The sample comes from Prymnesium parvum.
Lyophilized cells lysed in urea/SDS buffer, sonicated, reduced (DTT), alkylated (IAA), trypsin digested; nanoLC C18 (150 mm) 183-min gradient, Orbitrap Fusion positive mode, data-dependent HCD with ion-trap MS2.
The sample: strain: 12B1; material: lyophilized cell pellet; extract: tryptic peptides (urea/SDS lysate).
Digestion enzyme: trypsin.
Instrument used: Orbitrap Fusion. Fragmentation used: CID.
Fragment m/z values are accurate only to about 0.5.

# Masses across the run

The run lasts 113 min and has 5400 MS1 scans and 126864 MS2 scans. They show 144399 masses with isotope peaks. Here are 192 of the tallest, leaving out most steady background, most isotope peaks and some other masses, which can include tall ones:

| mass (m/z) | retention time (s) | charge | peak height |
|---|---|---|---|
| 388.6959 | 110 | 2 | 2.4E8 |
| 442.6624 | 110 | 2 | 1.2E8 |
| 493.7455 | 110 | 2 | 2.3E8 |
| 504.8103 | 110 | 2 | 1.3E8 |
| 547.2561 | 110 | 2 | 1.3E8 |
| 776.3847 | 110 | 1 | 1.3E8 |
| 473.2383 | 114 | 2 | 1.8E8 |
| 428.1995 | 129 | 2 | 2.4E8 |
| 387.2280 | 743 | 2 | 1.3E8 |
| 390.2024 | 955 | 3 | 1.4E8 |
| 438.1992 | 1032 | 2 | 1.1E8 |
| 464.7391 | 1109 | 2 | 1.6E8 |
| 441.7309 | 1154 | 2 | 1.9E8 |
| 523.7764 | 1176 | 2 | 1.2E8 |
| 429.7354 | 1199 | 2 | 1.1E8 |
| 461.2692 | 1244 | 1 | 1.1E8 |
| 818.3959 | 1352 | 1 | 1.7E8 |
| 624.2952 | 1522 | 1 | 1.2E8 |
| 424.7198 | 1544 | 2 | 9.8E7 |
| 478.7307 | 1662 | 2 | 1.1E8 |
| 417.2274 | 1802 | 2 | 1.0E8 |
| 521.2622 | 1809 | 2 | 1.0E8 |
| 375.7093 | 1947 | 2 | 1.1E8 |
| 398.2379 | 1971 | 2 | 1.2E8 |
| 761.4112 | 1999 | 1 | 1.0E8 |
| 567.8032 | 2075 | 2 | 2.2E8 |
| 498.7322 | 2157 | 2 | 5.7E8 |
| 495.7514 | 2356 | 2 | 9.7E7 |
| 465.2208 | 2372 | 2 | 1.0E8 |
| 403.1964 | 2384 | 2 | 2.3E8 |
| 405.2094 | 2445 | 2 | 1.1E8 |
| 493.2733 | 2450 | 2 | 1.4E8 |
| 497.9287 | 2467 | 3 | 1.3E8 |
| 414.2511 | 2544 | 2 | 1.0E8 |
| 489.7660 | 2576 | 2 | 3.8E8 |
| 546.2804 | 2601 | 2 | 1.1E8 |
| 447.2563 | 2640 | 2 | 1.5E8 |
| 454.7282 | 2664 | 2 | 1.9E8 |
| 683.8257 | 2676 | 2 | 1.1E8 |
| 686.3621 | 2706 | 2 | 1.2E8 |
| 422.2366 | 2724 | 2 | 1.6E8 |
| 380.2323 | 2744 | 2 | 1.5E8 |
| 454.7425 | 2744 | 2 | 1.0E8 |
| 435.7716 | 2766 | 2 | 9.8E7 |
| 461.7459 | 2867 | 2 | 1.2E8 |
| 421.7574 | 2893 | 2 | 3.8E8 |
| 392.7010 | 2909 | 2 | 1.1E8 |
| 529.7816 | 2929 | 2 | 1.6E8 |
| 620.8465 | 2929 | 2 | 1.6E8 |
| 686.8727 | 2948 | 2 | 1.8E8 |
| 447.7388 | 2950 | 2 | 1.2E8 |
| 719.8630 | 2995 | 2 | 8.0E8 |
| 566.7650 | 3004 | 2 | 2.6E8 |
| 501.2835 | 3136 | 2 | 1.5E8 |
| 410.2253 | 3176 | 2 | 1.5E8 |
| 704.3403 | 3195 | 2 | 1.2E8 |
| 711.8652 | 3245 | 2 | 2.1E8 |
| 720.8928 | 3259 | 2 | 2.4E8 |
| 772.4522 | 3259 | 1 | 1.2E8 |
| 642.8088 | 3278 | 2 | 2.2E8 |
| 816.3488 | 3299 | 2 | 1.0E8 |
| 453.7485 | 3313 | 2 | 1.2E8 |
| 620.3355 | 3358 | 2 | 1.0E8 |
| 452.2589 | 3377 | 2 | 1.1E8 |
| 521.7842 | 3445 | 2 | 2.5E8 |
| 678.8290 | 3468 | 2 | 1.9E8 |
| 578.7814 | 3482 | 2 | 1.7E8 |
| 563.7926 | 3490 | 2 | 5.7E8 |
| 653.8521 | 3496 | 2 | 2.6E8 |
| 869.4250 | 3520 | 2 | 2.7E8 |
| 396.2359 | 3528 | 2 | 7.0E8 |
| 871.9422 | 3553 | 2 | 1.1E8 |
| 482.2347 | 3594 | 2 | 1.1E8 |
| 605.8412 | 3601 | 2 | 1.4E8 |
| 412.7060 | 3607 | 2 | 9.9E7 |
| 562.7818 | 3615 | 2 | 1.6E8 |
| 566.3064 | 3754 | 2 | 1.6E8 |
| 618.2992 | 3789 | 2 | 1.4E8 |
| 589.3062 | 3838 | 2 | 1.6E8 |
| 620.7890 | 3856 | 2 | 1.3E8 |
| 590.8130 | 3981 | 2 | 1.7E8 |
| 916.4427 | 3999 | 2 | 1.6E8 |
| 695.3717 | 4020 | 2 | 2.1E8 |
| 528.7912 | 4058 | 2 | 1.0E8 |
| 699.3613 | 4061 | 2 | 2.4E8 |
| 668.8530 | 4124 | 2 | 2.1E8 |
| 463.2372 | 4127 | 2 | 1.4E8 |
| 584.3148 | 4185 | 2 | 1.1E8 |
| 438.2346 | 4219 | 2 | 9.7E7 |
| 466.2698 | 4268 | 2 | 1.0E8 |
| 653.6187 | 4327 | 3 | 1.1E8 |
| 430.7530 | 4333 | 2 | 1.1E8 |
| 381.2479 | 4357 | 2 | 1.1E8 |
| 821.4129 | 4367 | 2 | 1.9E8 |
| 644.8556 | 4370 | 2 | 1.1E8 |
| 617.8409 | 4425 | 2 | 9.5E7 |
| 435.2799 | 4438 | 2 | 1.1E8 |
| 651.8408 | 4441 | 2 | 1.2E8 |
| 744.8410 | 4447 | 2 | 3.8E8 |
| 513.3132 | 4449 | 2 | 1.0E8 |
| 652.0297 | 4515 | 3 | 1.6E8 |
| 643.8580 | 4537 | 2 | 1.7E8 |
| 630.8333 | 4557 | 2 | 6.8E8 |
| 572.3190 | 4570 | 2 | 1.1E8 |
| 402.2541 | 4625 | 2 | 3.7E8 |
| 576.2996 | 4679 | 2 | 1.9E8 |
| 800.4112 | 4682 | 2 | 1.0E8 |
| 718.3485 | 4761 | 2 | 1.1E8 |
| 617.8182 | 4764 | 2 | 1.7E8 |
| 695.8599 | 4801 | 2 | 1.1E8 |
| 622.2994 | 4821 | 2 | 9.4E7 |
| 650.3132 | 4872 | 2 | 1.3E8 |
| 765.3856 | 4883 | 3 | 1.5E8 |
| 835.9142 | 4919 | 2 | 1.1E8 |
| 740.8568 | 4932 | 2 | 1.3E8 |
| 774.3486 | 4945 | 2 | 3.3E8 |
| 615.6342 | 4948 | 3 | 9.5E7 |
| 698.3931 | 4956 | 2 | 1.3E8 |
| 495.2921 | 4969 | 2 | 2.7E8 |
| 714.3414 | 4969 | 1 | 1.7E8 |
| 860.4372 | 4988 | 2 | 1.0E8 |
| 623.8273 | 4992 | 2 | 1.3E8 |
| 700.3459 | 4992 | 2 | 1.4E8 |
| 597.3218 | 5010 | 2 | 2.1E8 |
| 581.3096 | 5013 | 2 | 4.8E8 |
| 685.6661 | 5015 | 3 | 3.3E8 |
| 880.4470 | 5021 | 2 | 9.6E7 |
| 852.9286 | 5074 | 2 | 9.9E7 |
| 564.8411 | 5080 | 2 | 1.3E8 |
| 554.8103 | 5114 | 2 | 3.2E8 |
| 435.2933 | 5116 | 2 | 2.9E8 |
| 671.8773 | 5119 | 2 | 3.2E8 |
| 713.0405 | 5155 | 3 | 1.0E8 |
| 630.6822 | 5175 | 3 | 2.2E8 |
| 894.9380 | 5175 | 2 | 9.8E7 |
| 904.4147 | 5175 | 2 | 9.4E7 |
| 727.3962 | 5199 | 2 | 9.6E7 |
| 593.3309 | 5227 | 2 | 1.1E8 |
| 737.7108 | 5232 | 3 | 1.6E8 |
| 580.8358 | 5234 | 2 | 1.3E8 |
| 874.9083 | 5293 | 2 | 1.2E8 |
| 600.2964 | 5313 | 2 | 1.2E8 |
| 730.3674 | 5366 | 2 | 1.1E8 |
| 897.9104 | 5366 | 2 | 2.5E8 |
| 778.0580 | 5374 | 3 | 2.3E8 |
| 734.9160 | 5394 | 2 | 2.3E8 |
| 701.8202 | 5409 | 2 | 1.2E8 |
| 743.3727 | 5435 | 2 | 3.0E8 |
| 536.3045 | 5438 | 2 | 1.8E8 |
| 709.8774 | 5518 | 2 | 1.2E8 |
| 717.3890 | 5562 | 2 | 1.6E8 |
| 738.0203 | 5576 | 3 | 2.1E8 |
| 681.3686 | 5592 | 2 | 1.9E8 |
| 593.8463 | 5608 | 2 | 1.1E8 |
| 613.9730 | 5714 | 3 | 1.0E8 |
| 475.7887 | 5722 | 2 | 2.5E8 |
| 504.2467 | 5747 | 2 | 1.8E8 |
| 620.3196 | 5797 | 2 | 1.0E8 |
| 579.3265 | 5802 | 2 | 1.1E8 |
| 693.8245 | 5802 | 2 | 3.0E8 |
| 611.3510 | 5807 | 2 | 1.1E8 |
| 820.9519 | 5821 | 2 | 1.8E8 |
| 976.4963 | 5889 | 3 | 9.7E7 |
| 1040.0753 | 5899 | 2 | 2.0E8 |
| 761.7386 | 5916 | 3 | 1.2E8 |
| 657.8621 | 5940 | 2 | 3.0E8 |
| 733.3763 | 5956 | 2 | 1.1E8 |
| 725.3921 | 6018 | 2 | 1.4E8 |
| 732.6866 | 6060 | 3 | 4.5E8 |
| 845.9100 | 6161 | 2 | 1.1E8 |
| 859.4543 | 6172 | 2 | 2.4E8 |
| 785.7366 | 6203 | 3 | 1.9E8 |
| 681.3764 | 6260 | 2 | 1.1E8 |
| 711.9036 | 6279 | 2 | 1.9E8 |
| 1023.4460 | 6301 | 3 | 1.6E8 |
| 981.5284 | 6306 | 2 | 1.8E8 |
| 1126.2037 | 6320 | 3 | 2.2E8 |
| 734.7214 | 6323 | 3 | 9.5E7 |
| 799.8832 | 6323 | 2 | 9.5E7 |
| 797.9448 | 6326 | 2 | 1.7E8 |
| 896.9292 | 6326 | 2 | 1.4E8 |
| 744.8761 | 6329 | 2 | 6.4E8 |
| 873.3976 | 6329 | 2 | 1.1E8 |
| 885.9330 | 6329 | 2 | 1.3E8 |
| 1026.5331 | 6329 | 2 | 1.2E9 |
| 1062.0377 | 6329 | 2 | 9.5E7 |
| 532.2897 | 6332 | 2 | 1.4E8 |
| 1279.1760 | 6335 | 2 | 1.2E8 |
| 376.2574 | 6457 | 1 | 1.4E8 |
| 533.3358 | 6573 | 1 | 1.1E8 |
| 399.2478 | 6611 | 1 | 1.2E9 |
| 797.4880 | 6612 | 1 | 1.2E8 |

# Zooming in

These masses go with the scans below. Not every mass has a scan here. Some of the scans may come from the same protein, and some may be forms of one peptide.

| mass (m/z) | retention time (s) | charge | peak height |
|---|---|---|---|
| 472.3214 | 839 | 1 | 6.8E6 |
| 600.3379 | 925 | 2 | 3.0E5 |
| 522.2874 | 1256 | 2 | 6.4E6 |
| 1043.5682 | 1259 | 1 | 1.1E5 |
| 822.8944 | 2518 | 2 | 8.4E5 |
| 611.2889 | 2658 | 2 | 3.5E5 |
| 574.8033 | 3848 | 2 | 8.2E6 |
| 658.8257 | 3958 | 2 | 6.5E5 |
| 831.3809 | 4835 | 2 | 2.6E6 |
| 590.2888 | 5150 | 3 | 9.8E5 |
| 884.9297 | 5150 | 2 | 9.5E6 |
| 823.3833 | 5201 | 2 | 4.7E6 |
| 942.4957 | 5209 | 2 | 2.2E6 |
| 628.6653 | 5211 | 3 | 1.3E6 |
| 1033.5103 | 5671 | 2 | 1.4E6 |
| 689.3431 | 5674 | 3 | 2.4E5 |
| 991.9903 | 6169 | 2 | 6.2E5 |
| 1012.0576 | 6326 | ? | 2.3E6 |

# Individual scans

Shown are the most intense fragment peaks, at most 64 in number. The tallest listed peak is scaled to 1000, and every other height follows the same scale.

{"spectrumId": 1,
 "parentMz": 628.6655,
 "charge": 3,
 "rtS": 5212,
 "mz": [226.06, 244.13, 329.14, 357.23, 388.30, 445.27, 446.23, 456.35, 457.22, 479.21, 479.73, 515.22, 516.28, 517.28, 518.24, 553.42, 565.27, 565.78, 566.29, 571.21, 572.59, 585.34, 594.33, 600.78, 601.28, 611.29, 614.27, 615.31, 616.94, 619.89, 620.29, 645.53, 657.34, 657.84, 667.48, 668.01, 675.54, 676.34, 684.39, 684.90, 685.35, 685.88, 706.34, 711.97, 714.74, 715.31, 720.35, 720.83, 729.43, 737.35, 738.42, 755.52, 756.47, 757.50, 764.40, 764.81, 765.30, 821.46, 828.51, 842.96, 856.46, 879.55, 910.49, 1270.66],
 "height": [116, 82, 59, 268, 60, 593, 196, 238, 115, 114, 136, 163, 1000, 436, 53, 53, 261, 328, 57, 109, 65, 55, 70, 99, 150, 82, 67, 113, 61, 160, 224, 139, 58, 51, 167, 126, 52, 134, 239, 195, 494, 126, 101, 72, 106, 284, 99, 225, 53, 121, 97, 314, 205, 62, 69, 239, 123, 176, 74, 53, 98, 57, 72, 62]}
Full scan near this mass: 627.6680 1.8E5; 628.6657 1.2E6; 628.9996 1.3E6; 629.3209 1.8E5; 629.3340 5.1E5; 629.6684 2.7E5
First choice: GSVIVDLATANGGNVAGNVR
Assignment confidence: 99%
Alternatives: none close
Protein: NAD(P) transhydrogenase, mitochondrial (AB1Y20_018514, A0AB34JNV4)
Interpreted peaks:
226.06 b3-H2O
244.13 b3
357.23 b4
388.30 y3
445.27 y4
446.23 y4 isotope
456.35 b5
479.73 y10^2+
515.22 y11^2+
516.28 y5
517.28 y5 isotope
553.42 b6-H2O
565.78 y12^2+
571.21 b6
601.28 y13^2+
615.31 y6
657.34 y14^2+
684.39 b7
685.35 b15^2+
715.31 y15^2+
720.83 b16^2+
729.43 y7
737.35 b8-H2O
755.52 b8
764.81 y16^2+
828.51 a9
856.46 b9

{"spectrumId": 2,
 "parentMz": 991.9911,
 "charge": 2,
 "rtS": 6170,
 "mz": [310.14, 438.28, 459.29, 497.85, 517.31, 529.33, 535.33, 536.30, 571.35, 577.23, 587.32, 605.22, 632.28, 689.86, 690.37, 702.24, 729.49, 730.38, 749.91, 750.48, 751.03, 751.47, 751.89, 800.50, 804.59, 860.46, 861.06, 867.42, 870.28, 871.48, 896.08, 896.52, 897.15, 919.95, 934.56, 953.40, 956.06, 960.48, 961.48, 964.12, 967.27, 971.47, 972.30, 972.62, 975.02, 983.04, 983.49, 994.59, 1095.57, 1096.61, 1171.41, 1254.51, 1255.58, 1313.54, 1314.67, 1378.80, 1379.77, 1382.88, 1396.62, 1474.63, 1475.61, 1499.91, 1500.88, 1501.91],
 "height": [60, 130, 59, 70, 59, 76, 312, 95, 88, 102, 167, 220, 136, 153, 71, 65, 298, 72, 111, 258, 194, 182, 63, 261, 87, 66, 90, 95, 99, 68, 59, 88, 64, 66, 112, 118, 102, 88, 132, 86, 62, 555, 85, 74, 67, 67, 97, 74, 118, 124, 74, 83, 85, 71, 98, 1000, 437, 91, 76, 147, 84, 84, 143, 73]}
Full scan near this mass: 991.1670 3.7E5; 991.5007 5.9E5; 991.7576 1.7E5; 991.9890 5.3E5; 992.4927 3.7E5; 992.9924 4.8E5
First choice: GEMTWPWTPPAPPPPPPK
Assignment confidence: 99%
Alternatives: none close
Protein: NAD(P) transhydrogenase, mitochondrial (AB1Y20_018514, A0AB34JNV4)
Interpreted peaks:
438.28 y4
497.85 y10^2+
517.31 y5-H2O
535.33 y5
536.30 y5 isotope
577.23 a5
587.32 b5-H2O
605.22 b5
632.28 y6 or y12-H2O^2+
689.86 y13^2+
702.24 b6
729.49 y7
730.38 y7 isotope
800.50 y8
860.46 a7
870.28 b7-H2O
871.48 b7-H2O isotope
961.48 a8
971.47 b8-H2O
972.30 b8-H2O isotope
983.04 precursor-H2O^2+
994.59 y10
1095.57 y11
1254.51 b11
1378.80 y13
1379.77 y13 isotope

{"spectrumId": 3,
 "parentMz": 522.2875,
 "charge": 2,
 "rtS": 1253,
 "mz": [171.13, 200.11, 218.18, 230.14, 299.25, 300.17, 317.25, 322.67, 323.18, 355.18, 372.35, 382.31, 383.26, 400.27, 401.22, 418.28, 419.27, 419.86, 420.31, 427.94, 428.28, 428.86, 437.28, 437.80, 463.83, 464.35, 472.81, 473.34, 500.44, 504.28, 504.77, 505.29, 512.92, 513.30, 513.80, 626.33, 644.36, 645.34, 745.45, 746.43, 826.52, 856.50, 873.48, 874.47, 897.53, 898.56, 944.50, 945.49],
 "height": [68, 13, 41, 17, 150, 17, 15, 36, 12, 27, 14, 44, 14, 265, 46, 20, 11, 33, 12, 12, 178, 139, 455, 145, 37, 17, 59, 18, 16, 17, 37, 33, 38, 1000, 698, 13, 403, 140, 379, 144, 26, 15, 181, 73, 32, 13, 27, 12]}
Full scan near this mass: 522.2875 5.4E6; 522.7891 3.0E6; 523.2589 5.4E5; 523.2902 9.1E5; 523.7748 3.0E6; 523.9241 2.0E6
First choice: VAQTPETVAK
Assignment confidence: 99%
Alternatives: none close
Protein: NAD(P) transhydrogenase, mitochondrial (AB1Y20_018514, A0AB34JNV4)
Interpreted peaks:
171.13 b2
218.18 y2
299.25 b3
317.25 y3
322.67 y6^2+
382.31 b4-H2O
400.27 b4
418.28 y4
428.28 y8-H2O^2+
437.28 y8^2+
463.83 y9-H2O^2+
472.81 y9^2+
513.30 precursor-H2O^2+
644.36 y6
645.34 y6 isotope
745.45 y7
746.43 y7 isotope
826.52 b8
873.48 y8
874.47 y8 isotope
897.53 b9
898.56 b9 isotope
944.50 y9
945.49 y9 isotope

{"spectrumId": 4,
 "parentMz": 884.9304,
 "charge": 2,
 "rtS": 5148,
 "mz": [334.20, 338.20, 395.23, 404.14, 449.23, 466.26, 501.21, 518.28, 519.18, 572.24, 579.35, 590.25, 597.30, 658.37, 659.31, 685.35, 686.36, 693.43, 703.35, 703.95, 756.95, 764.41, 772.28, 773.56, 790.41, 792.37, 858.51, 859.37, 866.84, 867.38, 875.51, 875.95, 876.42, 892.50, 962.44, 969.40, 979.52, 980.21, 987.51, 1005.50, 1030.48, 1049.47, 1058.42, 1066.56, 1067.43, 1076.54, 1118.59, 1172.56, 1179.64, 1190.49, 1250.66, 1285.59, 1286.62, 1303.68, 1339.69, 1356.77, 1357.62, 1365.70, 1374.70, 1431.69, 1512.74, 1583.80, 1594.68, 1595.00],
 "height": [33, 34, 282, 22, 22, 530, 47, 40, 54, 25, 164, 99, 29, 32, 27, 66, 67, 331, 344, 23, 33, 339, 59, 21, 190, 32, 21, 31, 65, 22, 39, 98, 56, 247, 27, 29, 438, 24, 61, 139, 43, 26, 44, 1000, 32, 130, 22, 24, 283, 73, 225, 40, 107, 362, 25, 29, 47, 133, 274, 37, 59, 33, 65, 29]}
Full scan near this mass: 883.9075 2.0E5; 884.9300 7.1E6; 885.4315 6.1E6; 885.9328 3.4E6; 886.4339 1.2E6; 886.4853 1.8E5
First choice: GQAFDALSSQANIAGYR
Assignment confidence: 99%
Alternatives: none close
Protein: NAD(P) transhydrogenase, mitochondrial (AB1Y20_018514, A0AB34JNV4)
Interpreted peaks:
338.20 y2
395.23 y3
404.14 b4
449.23 y4-NH3
466.26 y4
501.21 b5-H2O
519.18 b5
572.24 b6-H2O
579.35 y5
590.25 b6
685.35 b7-H2O
686.36 b7-NH3
693.43 y6
703.35 b7
756.95 y14^2+
764.41 y7
790.41 b8
792.37 y15^2+
859.37 b9-H2O
875.51 y8-NH3
875.95 precursor-H2O^2+
892.50 y8
962.44 y9-NH3
979.52 y9
987.51 b10-H2O
1005.50 b10
1049.47 y10-NH3
1058.42 b11-H2O
1066.56 y10
1067.43 y10 isotope
1076.54 b11
1172.56 b12-H2O
1179.64 y11
1190.49 b12
1250.66 y12
1285.59 b13-H2O
1286.62 b13-NH3
1303.68 b13
1356.77 b14-H2O
1357.62 b14-NH3
1365.70 y13
1374.70 b14
1431.69 b15
1512.74 y14
1583.80 y15
1594.68 b16

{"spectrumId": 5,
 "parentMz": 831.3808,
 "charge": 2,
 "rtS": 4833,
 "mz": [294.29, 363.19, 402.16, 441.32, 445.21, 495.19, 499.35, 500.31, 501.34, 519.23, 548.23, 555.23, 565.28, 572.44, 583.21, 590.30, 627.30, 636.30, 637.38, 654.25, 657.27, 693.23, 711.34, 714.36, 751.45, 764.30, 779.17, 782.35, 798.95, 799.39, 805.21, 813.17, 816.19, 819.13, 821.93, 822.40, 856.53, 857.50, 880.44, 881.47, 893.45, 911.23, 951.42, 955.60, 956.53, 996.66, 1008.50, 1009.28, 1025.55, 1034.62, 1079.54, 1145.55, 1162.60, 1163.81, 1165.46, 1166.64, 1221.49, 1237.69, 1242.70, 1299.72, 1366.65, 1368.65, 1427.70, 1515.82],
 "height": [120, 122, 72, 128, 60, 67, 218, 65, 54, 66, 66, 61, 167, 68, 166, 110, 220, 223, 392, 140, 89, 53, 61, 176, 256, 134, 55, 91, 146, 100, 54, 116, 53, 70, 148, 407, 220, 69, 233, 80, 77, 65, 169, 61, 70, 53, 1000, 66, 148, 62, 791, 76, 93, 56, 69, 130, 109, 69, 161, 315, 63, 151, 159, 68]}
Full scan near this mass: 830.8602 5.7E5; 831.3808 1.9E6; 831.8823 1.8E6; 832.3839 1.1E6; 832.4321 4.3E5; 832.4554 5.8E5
First choice: SM[Oxidation]GAGYAGAENPVFFK
Assignment confidence: 99%
Alternatives: none close
Protein: NAD(P) transhydrogenase, mitochondrial (AB1Y20_018514, A0AB34JNV4)
Interpreted peaks:
294.29 y2
363.19 b4
402.16 b5-H2O
441.32 y3
555.23 a6
565.28 b6-H2O
583.21 b6
636.30 b7-H2O
637.38 y5
654.25 b7
693.23 b8-H2O
711.34 b8
714.36 y14^2+
751.45 y6
764.30 b9-H2O
782.35 b9
822.40 precursor-H2O^2+
880.44 y7
881.47 y7 isotope
893.45 b10-H2O
911.23 b10
951.42 y8
1008.50 y9
1025.55 b11
1079.54 y10
1221.49 b13
1242.70 y11
1299.72 y12
1368.65 b14
1427.70 y14
1515.82 b15

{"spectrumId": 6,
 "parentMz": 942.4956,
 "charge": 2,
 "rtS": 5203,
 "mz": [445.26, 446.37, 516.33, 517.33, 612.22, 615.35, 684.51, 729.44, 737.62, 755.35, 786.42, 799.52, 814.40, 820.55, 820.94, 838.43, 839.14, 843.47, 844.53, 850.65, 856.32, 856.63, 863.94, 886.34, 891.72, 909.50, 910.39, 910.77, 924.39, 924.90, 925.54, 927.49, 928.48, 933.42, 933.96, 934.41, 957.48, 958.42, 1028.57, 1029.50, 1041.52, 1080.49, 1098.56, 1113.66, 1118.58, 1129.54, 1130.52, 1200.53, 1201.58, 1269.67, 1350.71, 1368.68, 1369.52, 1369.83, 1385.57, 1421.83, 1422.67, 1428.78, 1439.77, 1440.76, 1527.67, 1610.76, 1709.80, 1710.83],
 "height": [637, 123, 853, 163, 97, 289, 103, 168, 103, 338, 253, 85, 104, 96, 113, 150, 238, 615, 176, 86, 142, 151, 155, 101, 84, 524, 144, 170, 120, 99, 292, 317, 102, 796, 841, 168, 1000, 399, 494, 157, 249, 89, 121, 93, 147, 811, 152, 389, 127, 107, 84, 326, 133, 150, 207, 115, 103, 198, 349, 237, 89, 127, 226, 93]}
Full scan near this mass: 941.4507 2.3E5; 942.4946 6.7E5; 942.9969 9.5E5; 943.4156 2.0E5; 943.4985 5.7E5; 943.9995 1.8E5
The same neutral mass as scan 1, at another charge and at about the same time. The peaks in common include scan 1's b7, b8, y4, y5, y6 and y7.
First choice: GSVIVDLATANGGNVAGNVR
Assignment confidence: 99%
Alternatives: none close
Protein: NAD(P) transhydrogenase, mitochondrial (AB1Y20_018514, A0AB34JNV4)
Interpreted peaks:
445.26 y4
446.37 y4 isotope
516.33 y5
517.33 y5 isotope
615.35 y6
684.51 b7
729.44 y7
755.35 b8
786.42 y8
820.94 y17^2+
838.43 b9-H2O
843.47 y9
844.53 y9 isotope
909.50 b10-H2O
910.39 b10-H2O isotope
927.49 b10
928.48 b10 isotope
933.96 precursor-H2O^2+
957.48 y10
958.42 y10 isotope
1028.57 y11
1029.50 y11 isotope
1041.52 b11
1080.49 b12-H2O
1098.56 b12
1129.54 y12
1130.52 y12 isotope
1200.53 y13
1201.58 y13 isotope
1269.67 b14
1350.71 b15-H2O
1368.68 b15
1369.52 b15 isotope
1421.83 b16-H2O
1428.78 y15
1439.77 b16
1440.76 b16 isotope
1527.67 y16
1610.76 b18
1709.80 b19
1710.83 b19 isotope

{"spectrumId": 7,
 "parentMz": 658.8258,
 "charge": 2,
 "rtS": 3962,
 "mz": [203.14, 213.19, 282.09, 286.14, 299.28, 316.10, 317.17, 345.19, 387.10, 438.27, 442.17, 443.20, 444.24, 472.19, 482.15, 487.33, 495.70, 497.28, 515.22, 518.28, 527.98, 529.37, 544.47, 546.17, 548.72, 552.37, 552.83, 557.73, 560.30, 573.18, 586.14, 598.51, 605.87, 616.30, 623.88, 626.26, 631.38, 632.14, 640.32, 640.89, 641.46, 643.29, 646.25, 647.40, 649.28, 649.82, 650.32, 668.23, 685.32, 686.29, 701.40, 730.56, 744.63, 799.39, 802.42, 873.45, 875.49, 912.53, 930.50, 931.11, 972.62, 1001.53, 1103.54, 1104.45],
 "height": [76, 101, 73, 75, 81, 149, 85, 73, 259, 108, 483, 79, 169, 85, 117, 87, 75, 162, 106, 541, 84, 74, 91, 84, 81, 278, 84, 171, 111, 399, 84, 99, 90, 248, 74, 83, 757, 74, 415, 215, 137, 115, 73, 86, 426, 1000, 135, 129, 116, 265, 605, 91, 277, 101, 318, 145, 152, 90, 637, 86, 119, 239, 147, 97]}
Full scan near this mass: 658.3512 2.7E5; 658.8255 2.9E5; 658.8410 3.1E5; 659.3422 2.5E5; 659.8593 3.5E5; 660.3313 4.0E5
First choice: [Gln->pyro-Glu]-QNTDMLLGDAKK
Assignment confidence: 98%
Alternatives: none close
Protein: NAD(P) transhydrogenase, mitochondrial (AB1Y20_018514, A0AB34JNV4)
Interpreted peaks:
438.27 y8^2+
442.17 b4
444.24 y4-NH3
495.70 y9^2+
518.28 y5
573.18 b5
631.38 y6
649.82 precursor-H2O^2+
668.23 b6-H2O
686.29 b6
799.39 b7
875.49 y8

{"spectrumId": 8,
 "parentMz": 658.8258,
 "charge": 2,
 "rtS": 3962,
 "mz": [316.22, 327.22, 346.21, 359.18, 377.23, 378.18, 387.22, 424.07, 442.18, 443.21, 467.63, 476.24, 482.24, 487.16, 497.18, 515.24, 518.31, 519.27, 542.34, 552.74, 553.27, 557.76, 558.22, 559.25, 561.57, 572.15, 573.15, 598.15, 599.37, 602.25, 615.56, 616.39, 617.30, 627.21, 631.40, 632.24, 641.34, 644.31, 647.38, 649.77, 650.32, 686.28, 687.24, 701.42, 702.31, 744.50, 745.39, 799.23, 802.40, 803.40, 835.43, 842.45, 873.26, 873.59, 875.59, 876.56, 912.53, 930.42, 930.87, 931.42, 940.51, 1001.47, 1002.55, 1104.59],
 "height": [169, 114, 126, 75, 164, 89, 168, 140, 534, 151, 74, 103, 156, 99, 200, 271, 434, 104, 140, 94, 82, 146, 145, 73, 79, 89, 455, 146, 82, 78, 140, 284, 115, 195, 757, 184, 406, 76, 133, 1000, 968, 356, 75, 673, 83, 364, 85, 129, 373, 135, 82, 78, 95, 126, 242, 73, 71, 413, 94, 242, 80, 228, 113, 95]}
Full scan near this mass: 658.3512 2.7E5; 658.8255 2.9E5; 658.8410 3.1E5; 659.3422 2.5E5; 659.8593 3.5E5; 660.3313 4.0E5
Same precursor as scan 7 and at about the same time. Recurring here: scan 7's b4, b5, b6, y5, y6 and y8.
First choice: [Gln->pyro-Glu]-QNTDMLLGDAKK
Assignment confidence: 99%
Alternatives: none close
Protein: NAD(P) transhydrogenase, mitochondrial (AB1Y20_018514, A0AB34JNV4)
Interpreted peaks:
316.22 y6^2+
327.22 b3
346.21 y3
442.18 b4
443.21 b4 isotope
518.31 y5
519.27 y5 isotope
573.15 b5
631.40 y6
632.24 y6 isotope
649.77 precursor-H2O^2+
686.28 b6
687.24 b6 isotope
744.50 y7
745.39 y7 isotope
875.59 y8
876.56 y8 isotope

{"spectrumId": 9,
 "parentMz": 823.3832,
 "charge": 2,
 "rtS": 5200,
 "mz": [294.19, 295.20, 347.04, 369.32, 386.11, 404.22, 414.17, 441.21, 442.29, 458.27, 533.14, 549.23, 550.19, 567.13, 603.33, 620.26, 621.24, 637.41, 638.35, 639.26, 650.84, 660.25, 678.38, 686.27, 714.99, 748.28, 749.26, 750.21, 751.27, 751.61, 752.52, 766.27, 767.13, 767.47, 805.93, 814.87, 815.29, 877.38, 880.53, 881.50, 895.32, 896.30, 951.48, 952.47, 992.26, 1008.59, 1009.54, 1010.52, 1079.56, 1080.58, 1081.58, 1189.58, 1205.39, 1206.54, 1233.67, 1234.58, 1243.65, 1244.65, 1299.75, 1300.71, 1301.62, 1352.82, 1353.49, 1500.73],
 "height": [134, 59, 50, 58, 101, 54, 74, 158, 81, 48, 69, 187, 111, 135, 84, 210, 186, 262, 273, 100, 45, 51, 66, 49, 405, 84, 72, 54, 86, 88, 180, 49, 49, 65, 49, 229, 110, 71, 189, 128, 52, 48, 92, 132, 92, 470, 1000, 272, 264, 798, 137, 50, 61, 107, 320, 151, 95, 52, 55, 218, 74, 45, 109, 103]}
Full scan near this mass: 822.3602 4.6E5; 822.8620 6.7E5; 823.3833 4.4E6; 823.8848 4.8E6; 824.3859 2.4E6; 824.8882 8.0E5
Compared with scan 5, the neutral mass is about 16.00 Da lighter. The peaks in common include scan 5's y3, y5, y6, y7, y8, y9, y10 and y12. Shifted by that mass: that scan's b4 to 347.04, b6 to 567.13, b7 to 638.35, b9 to 766.27, b10 to 895.32.
First choice: SMGAGYAGAENPVFFK
Assignment confidence: 99%
Alternatives: none close
Protein: NAD(P) transhydrogenase, mitochondrial (AB1Y20_018514, A0AB34JNV4)
Interpreted peaks:
294.19 y2
347.04 b4
386.11 b5-H2O
404.22 b5
441.21 y3
549.23 b6-H2O
567.13 b6
620.26 b7-H2O
637.41 y5
638.35 b7
639.26 b7 isotope
748.28 b9-H2O
751.61 y6
766.27 b9
877.38 b10-H2O
880.53 y7
881.50 y7 isotope
895.32 b10
951.48 y8
1008.59 y9
1009.54 b11
1010.52 b11 isotope
1079.56 y10
1299.75 y12

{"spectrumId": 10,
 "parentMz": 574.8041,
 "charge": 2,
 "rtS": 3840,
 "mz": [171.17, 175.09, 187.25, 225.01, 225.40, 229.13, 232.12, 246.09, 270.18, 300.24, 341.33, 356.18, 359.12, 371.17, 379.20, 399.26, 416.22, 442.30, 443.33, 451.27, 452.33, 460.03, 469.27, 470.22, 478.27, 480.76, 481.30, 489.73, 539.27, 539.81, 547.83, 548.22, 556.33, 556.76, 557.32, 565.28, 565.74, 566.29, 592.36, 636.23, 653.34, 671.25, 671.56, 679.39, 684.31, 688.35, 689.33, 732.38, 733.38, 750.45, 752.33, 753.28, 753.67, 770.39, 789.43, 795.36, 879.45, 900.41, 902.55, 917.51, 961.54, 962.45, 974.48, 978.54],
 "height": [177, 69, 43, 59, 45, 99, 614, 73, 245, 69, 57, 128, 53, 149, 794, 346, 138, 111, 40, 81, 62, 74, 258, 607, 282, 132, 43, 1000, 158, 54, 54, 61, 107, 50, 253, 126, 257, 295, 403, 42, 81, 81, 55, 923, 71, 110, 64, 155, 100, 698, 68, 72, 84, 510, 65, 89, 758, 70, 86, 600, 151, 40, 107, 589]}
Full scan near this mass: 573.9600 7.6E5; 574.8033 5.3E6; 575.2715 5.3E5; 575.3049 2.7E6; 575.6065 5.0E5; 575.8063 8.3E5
First choice: AVVEASNVFGR
Assignment confidence: 99%
Alternatives: none close
Protein: NAD(P) transhydrogenase, mitochondrial (AB1Y20_018514, A0AB34JNV4)
Interpreted peaks:
171.17 b2
175.09 y1
232.12 y2
270.18 b3
371.17 a4
379.20 y3
399.26 b4
442.30 a5
470.22 b5
478.27 y4
489.73 y9^2+
539.27 b6-H2O or y10^2+
557.32 b6
565.74 precursor-H2O^2+
592.36 y5
653.34 b7-H2O
671.25 b7
679.39 y6
732.38 y7-H2O
750.45 y7
752.33 b8-H2O
770.39 b8
879.45 y8
900.41 b9-NH3
917.51 b9
961.54 y9-NH3
962.45 y9-NH3 isotope
974.48 b10
978.54 y9

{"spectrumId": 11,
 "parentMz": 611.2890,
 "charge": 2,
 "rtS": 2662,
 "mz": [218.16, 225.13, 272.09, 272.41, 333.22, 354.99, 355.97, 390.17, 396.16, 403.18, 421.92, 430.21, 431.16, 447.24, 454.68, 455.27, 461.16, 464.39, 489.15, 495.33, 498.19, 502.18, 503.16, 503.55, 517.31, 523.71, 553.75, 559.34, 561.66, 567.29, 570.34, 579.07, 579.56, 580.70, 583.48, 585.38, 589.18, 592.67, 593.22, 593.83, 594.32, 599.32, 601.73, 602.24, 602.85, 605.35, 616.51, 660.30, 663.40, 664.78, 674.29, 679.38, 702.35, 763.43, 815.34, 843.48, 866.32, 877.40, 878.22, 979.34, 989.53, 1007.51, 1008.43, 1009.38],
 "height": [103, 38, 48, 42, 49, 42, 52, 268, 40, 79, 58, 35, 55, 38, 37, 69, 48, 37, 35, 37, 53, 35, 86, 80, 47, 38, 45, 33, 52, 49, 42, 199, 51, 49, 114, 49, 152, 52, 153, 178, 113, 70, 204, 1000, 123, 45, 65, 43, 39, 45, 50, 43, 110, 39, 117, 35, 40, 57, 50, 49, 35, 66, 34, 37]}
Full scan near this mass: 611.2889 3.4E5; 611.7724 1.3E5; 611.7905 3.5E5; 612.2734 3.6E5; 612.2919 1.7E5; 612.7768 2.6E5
First choice: QNTDM[Oxidation]LLGDAK
Assignment confidence: 99%
Alternatives: none close
Protein: NAD(P) transhydrogenase, mitochondrial (AB1Y20_018514, A0AB34JNV4)
Interpreted peaks:
218.16 y2
225.13 b2-H2O
333.22 y3
390.17 y4
431.16 a4
503.16 y5
589.18 b5-NH3
599.32 y6-NH3
602.24 precursor-H2O^2+
616.51 y6
702.35 b6-NH3
763.43 y7
815.34 b7-NH3
979.34 y9

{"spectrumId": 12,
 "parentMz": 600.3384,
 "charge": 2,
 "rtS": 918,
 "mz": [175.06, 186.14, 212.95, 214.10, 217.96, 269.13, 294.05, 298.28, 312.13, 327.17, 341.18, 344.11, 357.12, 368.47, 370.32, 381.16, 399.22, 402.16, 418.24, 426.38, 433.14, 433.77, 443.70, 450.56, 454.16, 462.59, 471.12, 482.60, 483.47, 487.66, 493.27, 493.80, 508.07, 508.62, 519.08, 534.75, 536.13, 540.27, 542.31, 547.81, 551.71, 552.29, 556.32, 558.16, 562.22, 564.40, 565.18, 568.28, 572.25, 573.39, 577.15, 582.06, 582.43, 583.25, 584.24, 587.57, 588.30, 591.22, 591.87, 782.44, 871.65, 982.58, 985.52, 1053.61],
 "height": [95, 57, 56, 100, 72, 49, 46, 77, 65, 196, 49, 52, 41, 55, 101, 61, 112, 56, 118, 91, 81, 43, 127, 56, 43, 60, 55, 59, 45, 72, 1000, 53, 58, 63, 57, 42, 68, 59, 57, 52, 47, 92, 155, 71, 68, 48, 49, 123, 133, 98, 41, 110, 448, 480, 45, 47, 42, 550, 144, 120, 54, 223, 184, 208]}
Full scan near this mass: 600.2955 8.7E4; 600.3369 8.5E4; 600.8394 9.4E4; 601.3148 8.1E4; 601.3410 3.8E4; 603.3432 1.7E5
Relative to scan 3, this peptide measures about 156.10 Da heavier. The peaks in common include that scan's y4. Moved by the same mass: that scan's b2 to 327.17 (b3 here), b4 to 556.32 (b5 here), b8 to 982.58 (b9 here), b9 to 1053.61 (b10 here).
First choice: RVAQTPETVAK
Assignment confidence: 75%
Alternatives: LARLQAEAEAK 10%
Different peptides fit this precursor.
Protein: NAD(P) transhydrogenase, mitochondrial (AB1Y20_018514, A0AB34JNV4), if the peptide is right
Interpreted peaks, taking the likeliest candidate:
327.17 b3
418.24 y4
556.32 b5
591.22 precursor-H2O^2+
782.44 b7
982.58 b9
1053.61 b10

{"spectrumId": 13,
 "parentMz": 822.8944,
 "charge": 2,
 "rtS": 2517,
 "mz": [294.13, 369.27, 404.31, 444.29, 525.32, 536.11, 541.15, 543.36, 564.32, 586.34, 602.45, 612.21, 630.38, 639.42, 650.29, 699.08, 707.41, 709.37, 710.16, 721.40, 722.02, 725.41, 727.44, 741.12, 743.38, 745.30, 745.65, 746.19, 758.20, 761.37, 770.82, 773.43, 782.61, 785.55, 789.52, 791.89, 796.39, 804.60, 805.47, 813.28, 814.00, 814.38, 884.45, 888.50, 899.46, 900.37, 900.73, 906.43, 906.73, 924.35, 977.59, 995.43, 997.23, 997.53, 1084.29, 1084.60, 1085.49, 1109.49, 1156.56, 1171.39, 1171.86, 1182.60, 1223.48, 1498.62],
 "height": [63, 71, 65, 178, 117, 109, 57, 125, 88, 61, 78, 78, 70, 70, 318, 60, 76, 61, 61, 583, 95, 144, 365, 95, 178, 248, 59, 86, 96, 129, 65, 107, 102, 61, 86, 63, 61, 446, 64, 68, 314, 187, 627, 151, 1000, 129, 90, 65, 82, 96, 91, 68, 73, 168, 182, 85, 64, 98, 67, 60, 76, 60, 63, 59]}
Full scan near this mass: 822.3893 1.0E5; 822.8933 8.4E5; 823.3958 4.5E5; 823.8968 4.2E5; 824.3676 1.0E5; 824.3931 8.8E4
First choice: LATTSSSLYANNQM[Oxidation]K
Assignment confidence: 99%
Alternatives: none close
Protein: NAD(P) transhydrogenase, mitochondrial (AB1Y20_018514, A0AB34JNV4)
Interpreted peaks:
294.13 y2
369.27 b4-H2O
404.31 y3-H2O
536.11 y4
586.34 y10^2+
630.38 b7-H2O
650.29 y5
721.40 y6
722.02 y13-H2O^2+
743.38 b8-H2O
761.37 b8
814.00 precursor-H2O^2+
884.45 y7
906.43 b9-H2O
924.35 b9
977.59 b10-H2O
995.43 b10
997.53 y8
1084.29 y9
1109.49 b11
1171.39 y10
1223.48 b12
1498.62 b14

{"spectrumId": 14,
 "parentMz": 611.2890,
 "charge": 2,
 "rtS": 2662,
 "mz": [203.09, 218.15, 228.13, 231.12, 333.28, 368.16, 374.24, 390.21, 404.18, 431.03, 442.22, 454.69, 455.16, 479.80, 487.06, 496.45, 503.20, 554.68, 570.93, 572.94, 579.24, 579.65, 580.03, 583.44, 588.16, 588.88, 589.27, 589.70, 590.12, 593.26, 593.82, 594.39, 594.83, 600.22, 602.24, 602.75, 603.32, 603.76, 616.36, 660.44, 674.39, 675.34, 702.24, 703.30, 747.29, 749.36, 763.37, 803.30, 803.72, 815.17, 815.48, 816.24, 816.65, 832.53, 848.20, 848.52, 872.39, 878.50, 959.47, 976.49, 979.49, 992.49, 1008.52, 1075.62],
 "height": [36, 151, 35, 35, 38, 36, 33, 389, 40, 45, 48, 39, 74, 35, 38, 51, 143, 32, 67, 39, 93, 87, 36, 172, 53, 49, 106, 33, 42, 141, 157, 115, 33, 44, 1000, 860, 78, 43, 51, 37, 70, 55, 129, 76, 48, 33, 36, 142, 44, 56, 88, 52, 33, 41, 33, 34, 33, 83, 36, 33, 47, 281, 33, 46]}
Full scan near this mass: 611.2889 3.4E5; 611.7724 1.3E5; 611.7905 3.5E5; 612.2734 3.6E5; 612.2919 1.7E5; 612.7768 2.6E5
The same precursor as scan 11 and at about the same time. The peaks in common include that scan's y2, y3, y4, y5, y6, y7 and y9.
First choice: QNTDM[Oxidation]LLGDAK
Assignment confidence: 99%
Alternatives: none close
Protein: NAD(P) transhydrogenase, mitochondrial (AB1Y20_018514, A0AB34JNV4)
Interpreted peaks:
218.15 y2
333.28 y3
390.21 y4
442.22 b4-NH3
503.20 y5
588.16 b5-H2O
589.27 b5-NH3
602.24 precursor-H2O^2+
616.36 y6
702.24 b6-NH3
703.30 b6-NH3 isotope
763.37 y7
815.48 b7-NH3
832.53 b7
872.39 b8-NH3
878.50 y8
976.49 a9
979.49 y9

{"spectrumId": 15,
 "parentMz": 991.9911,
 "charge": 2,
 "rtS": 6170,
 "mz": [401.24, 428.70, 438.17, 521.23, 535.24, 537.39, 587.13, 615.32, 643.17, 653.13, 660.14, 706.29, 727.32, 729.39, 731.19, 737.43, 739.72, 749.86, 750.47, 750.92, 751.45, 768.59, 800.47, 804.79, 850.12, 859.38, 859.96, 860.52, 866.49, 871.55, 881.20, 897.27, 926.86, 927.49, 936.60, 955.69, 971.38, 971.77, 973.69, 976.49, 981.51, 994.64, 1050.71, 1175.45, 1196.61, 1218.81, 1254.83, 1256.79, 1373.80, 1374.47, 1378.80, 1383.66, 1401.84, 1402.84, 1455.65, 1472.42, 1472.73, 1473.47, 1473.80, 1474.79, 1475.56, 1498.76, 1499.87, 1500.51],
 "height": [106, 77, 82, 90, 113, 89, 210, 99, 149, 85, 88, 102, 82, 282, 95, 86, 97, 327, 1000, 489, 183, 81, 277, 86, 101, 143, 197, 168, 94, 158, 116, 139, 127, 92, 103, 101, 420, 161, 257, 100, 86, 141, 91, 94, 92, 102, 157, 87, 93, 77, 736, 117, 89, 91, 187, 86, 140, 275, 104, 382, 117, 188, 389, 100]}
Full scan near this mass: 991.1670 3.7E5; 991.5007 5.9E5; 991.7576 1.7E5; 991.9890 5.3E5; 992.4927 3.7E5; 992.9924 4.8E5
Same precursor as scan 2 and at about the same time. Shared peaks include scan 2's y4, y5, y7, y8, y10 and y13.
First choice: GEMTWPWTPPAPPPPPPK
Assignment confidence: 90%
Alternatives: none close
Protein: NAD(P) transhydrogenase, mitochondrial (AB1Y20_018514, A0AB34JNV4)
Interpreted peaks:
401.24 b4-H2O
438.17 y4
535.24 y5
587.13 b5-H2O
615.32 y6-NH3
729.39 y7
800.47 y8
860.52 a7
971.38 b8-H2O
994.64 y10
1378.80 y13

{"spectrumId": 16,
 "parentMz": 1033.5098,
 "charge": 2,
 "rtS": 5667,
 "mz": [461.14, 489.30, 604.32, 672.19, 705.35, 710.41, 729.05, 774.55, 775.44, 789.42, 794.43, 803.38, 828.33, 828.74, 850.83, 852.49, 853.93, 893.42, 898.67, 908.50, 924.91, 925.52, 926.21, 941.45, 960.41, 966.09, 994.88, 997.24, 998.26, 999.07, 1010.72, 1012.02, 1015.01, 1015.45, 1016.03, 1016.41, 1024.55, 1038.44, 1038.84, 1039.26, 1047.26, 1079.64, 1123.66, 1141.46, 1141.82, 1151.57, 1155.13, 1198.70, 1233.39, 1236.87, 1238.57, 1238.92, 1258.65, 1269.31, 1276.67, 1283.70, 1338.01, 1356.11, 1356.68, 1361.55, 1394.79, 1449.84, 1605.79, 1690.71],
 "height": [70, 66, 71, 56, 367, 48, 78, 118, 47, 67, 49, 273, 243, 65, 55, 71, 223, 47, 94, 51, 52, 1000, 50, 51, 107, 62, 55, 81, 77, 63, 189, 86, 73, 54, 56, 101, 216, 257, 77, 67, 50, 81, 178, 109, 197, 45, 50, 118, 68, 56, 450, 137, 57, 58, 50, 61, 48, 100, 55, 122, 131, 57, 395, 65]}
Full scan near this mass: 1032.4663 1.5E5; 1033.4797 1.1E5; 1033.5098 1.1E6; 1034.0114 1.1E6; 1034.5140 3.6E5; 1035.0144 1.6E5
First choice: MVETPNGVSIIGYTDINSR
Assignment confidence: 99%
Alternatives: none close
Protein: NAD(P) transhydrogenase, mitochondrial (AB1Y20_018514, A0AB34JNV4)
Interpreted peaks:
461.14 b4
489.30 y4
604.32 y5
672.19 b6
705.35 y6
803.38 y15^2+
828.33 b8
853.93 y16^2+
908.50 y8-NH3
925.52 y8
1024.55 precursor-H2O^2+
1038.44 y9
1123.66 b11-H2O
1141.82 b11
1151.57 y10
1198.70 b12
1238.57 y11
1361.55 b13
1394.79 y13
1605.79 y15
1690.71 b16

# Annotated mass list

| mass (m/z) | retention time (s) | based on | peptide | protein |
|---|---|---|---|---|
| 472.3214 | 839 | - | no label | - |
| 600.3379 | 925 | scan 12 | RVAQTPETVAK (uncertain) | NAD(P) transhydrogenase, mitochondrial (A0AB34JNV4), if the peptide is right |
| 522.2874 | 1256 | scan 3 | VAQTPETVAK | NAD(P) transhydrogenase, mitochondrial (A0AB34JNV4) |
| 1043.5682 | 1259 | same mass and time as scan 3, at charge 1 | VAQTPETVAK | NAD(P) transhydrogenase, mitochondrial (A0AB34JNV4) |
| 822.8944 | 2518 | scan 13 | LATTSSSLYANNQM[Oxidation]K | NAD(P) transhydrogenase, mitochondrial (A0AB34JNV4) |
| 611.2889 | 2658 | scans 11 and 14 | QNTDM[Oxidation]LLGDAK | NAD(P) transhydrogenase, mitochondrial (A0AB34JNV4) |
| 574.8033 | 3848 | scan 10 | AVVEASNVFGR | NAD(P) transhydrogenase, mitochondrial (A0AB34JNV4) |
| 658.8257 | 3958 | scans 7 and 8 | [Gln->pyro-Glu]-QNTDMLLGDAKK | NAD(P) transhydrogenase, mitochondrial (A0AB34JNV4) |
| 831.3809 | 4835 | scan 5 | SM[Oxidation]GAGYAGAENPVFFK | NAD(P) transhydrogenase, mitochondrial (A0AB34JNV4) |
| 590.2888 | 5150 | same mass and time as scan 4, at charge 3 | GQAFDALSSQANIAGYR | NAD(P) transhydrogenase, mitochondrial (A0AB34JNV4) |
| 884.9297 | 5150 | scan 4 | GQAFDALSSQANIAGYR | NAD(P) transhydrogenase, mitochondrial (A0AB34JNV4) |
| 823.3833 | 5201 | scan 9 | SMGAGYAGAENPVFFK | NAD(P) transhydrogenase, mitochondrial (A0AB34JNV4) |
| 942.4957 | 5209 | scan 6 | GSVIVDLATANGGNVAGNVR | NAD(P) transhydrogenase, mitochondrial (A0AB34JNV4) |
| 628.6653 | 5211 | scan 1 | GSVIVDLATANGGNVAGNVR | NAD(P) transhydrogenase, mitochondrial (A0AB34JNV4) |
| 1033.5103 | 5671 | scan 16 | MVETPNGVSIIGYTDINSR | NAD(P) transhydrogenase, mitochondrial (A0AB34JNV4) |
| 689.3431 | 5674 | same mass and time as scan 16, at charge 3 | MVETPNGVSIIGYTDINSR | NAD(P) transhydrogenase, mitochondrial (A0AB34JNV4) |
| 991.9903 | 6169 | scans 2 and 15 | GEMTWPWTPPAPPPPPPK | NAD(P) transhydrogenase, mitochondrial (A0AB34JNV4) |
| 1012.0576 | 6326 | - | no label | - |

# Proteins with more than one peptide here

- Scans 1, 2, 3, 4, 5, 6, 7, 8, 9, 10, 11, 13, 14, 15 and 16: 10 peptides of NAD(P) transhydrogenase, mitochondrial (AB1Y20_018514, A0AB34JNV4). These scans cover residues 46-55, 154-181, 308-327, 330-363, 397-414 and 1006-1033 of its 1044 residues. Scan 12 may belong here too.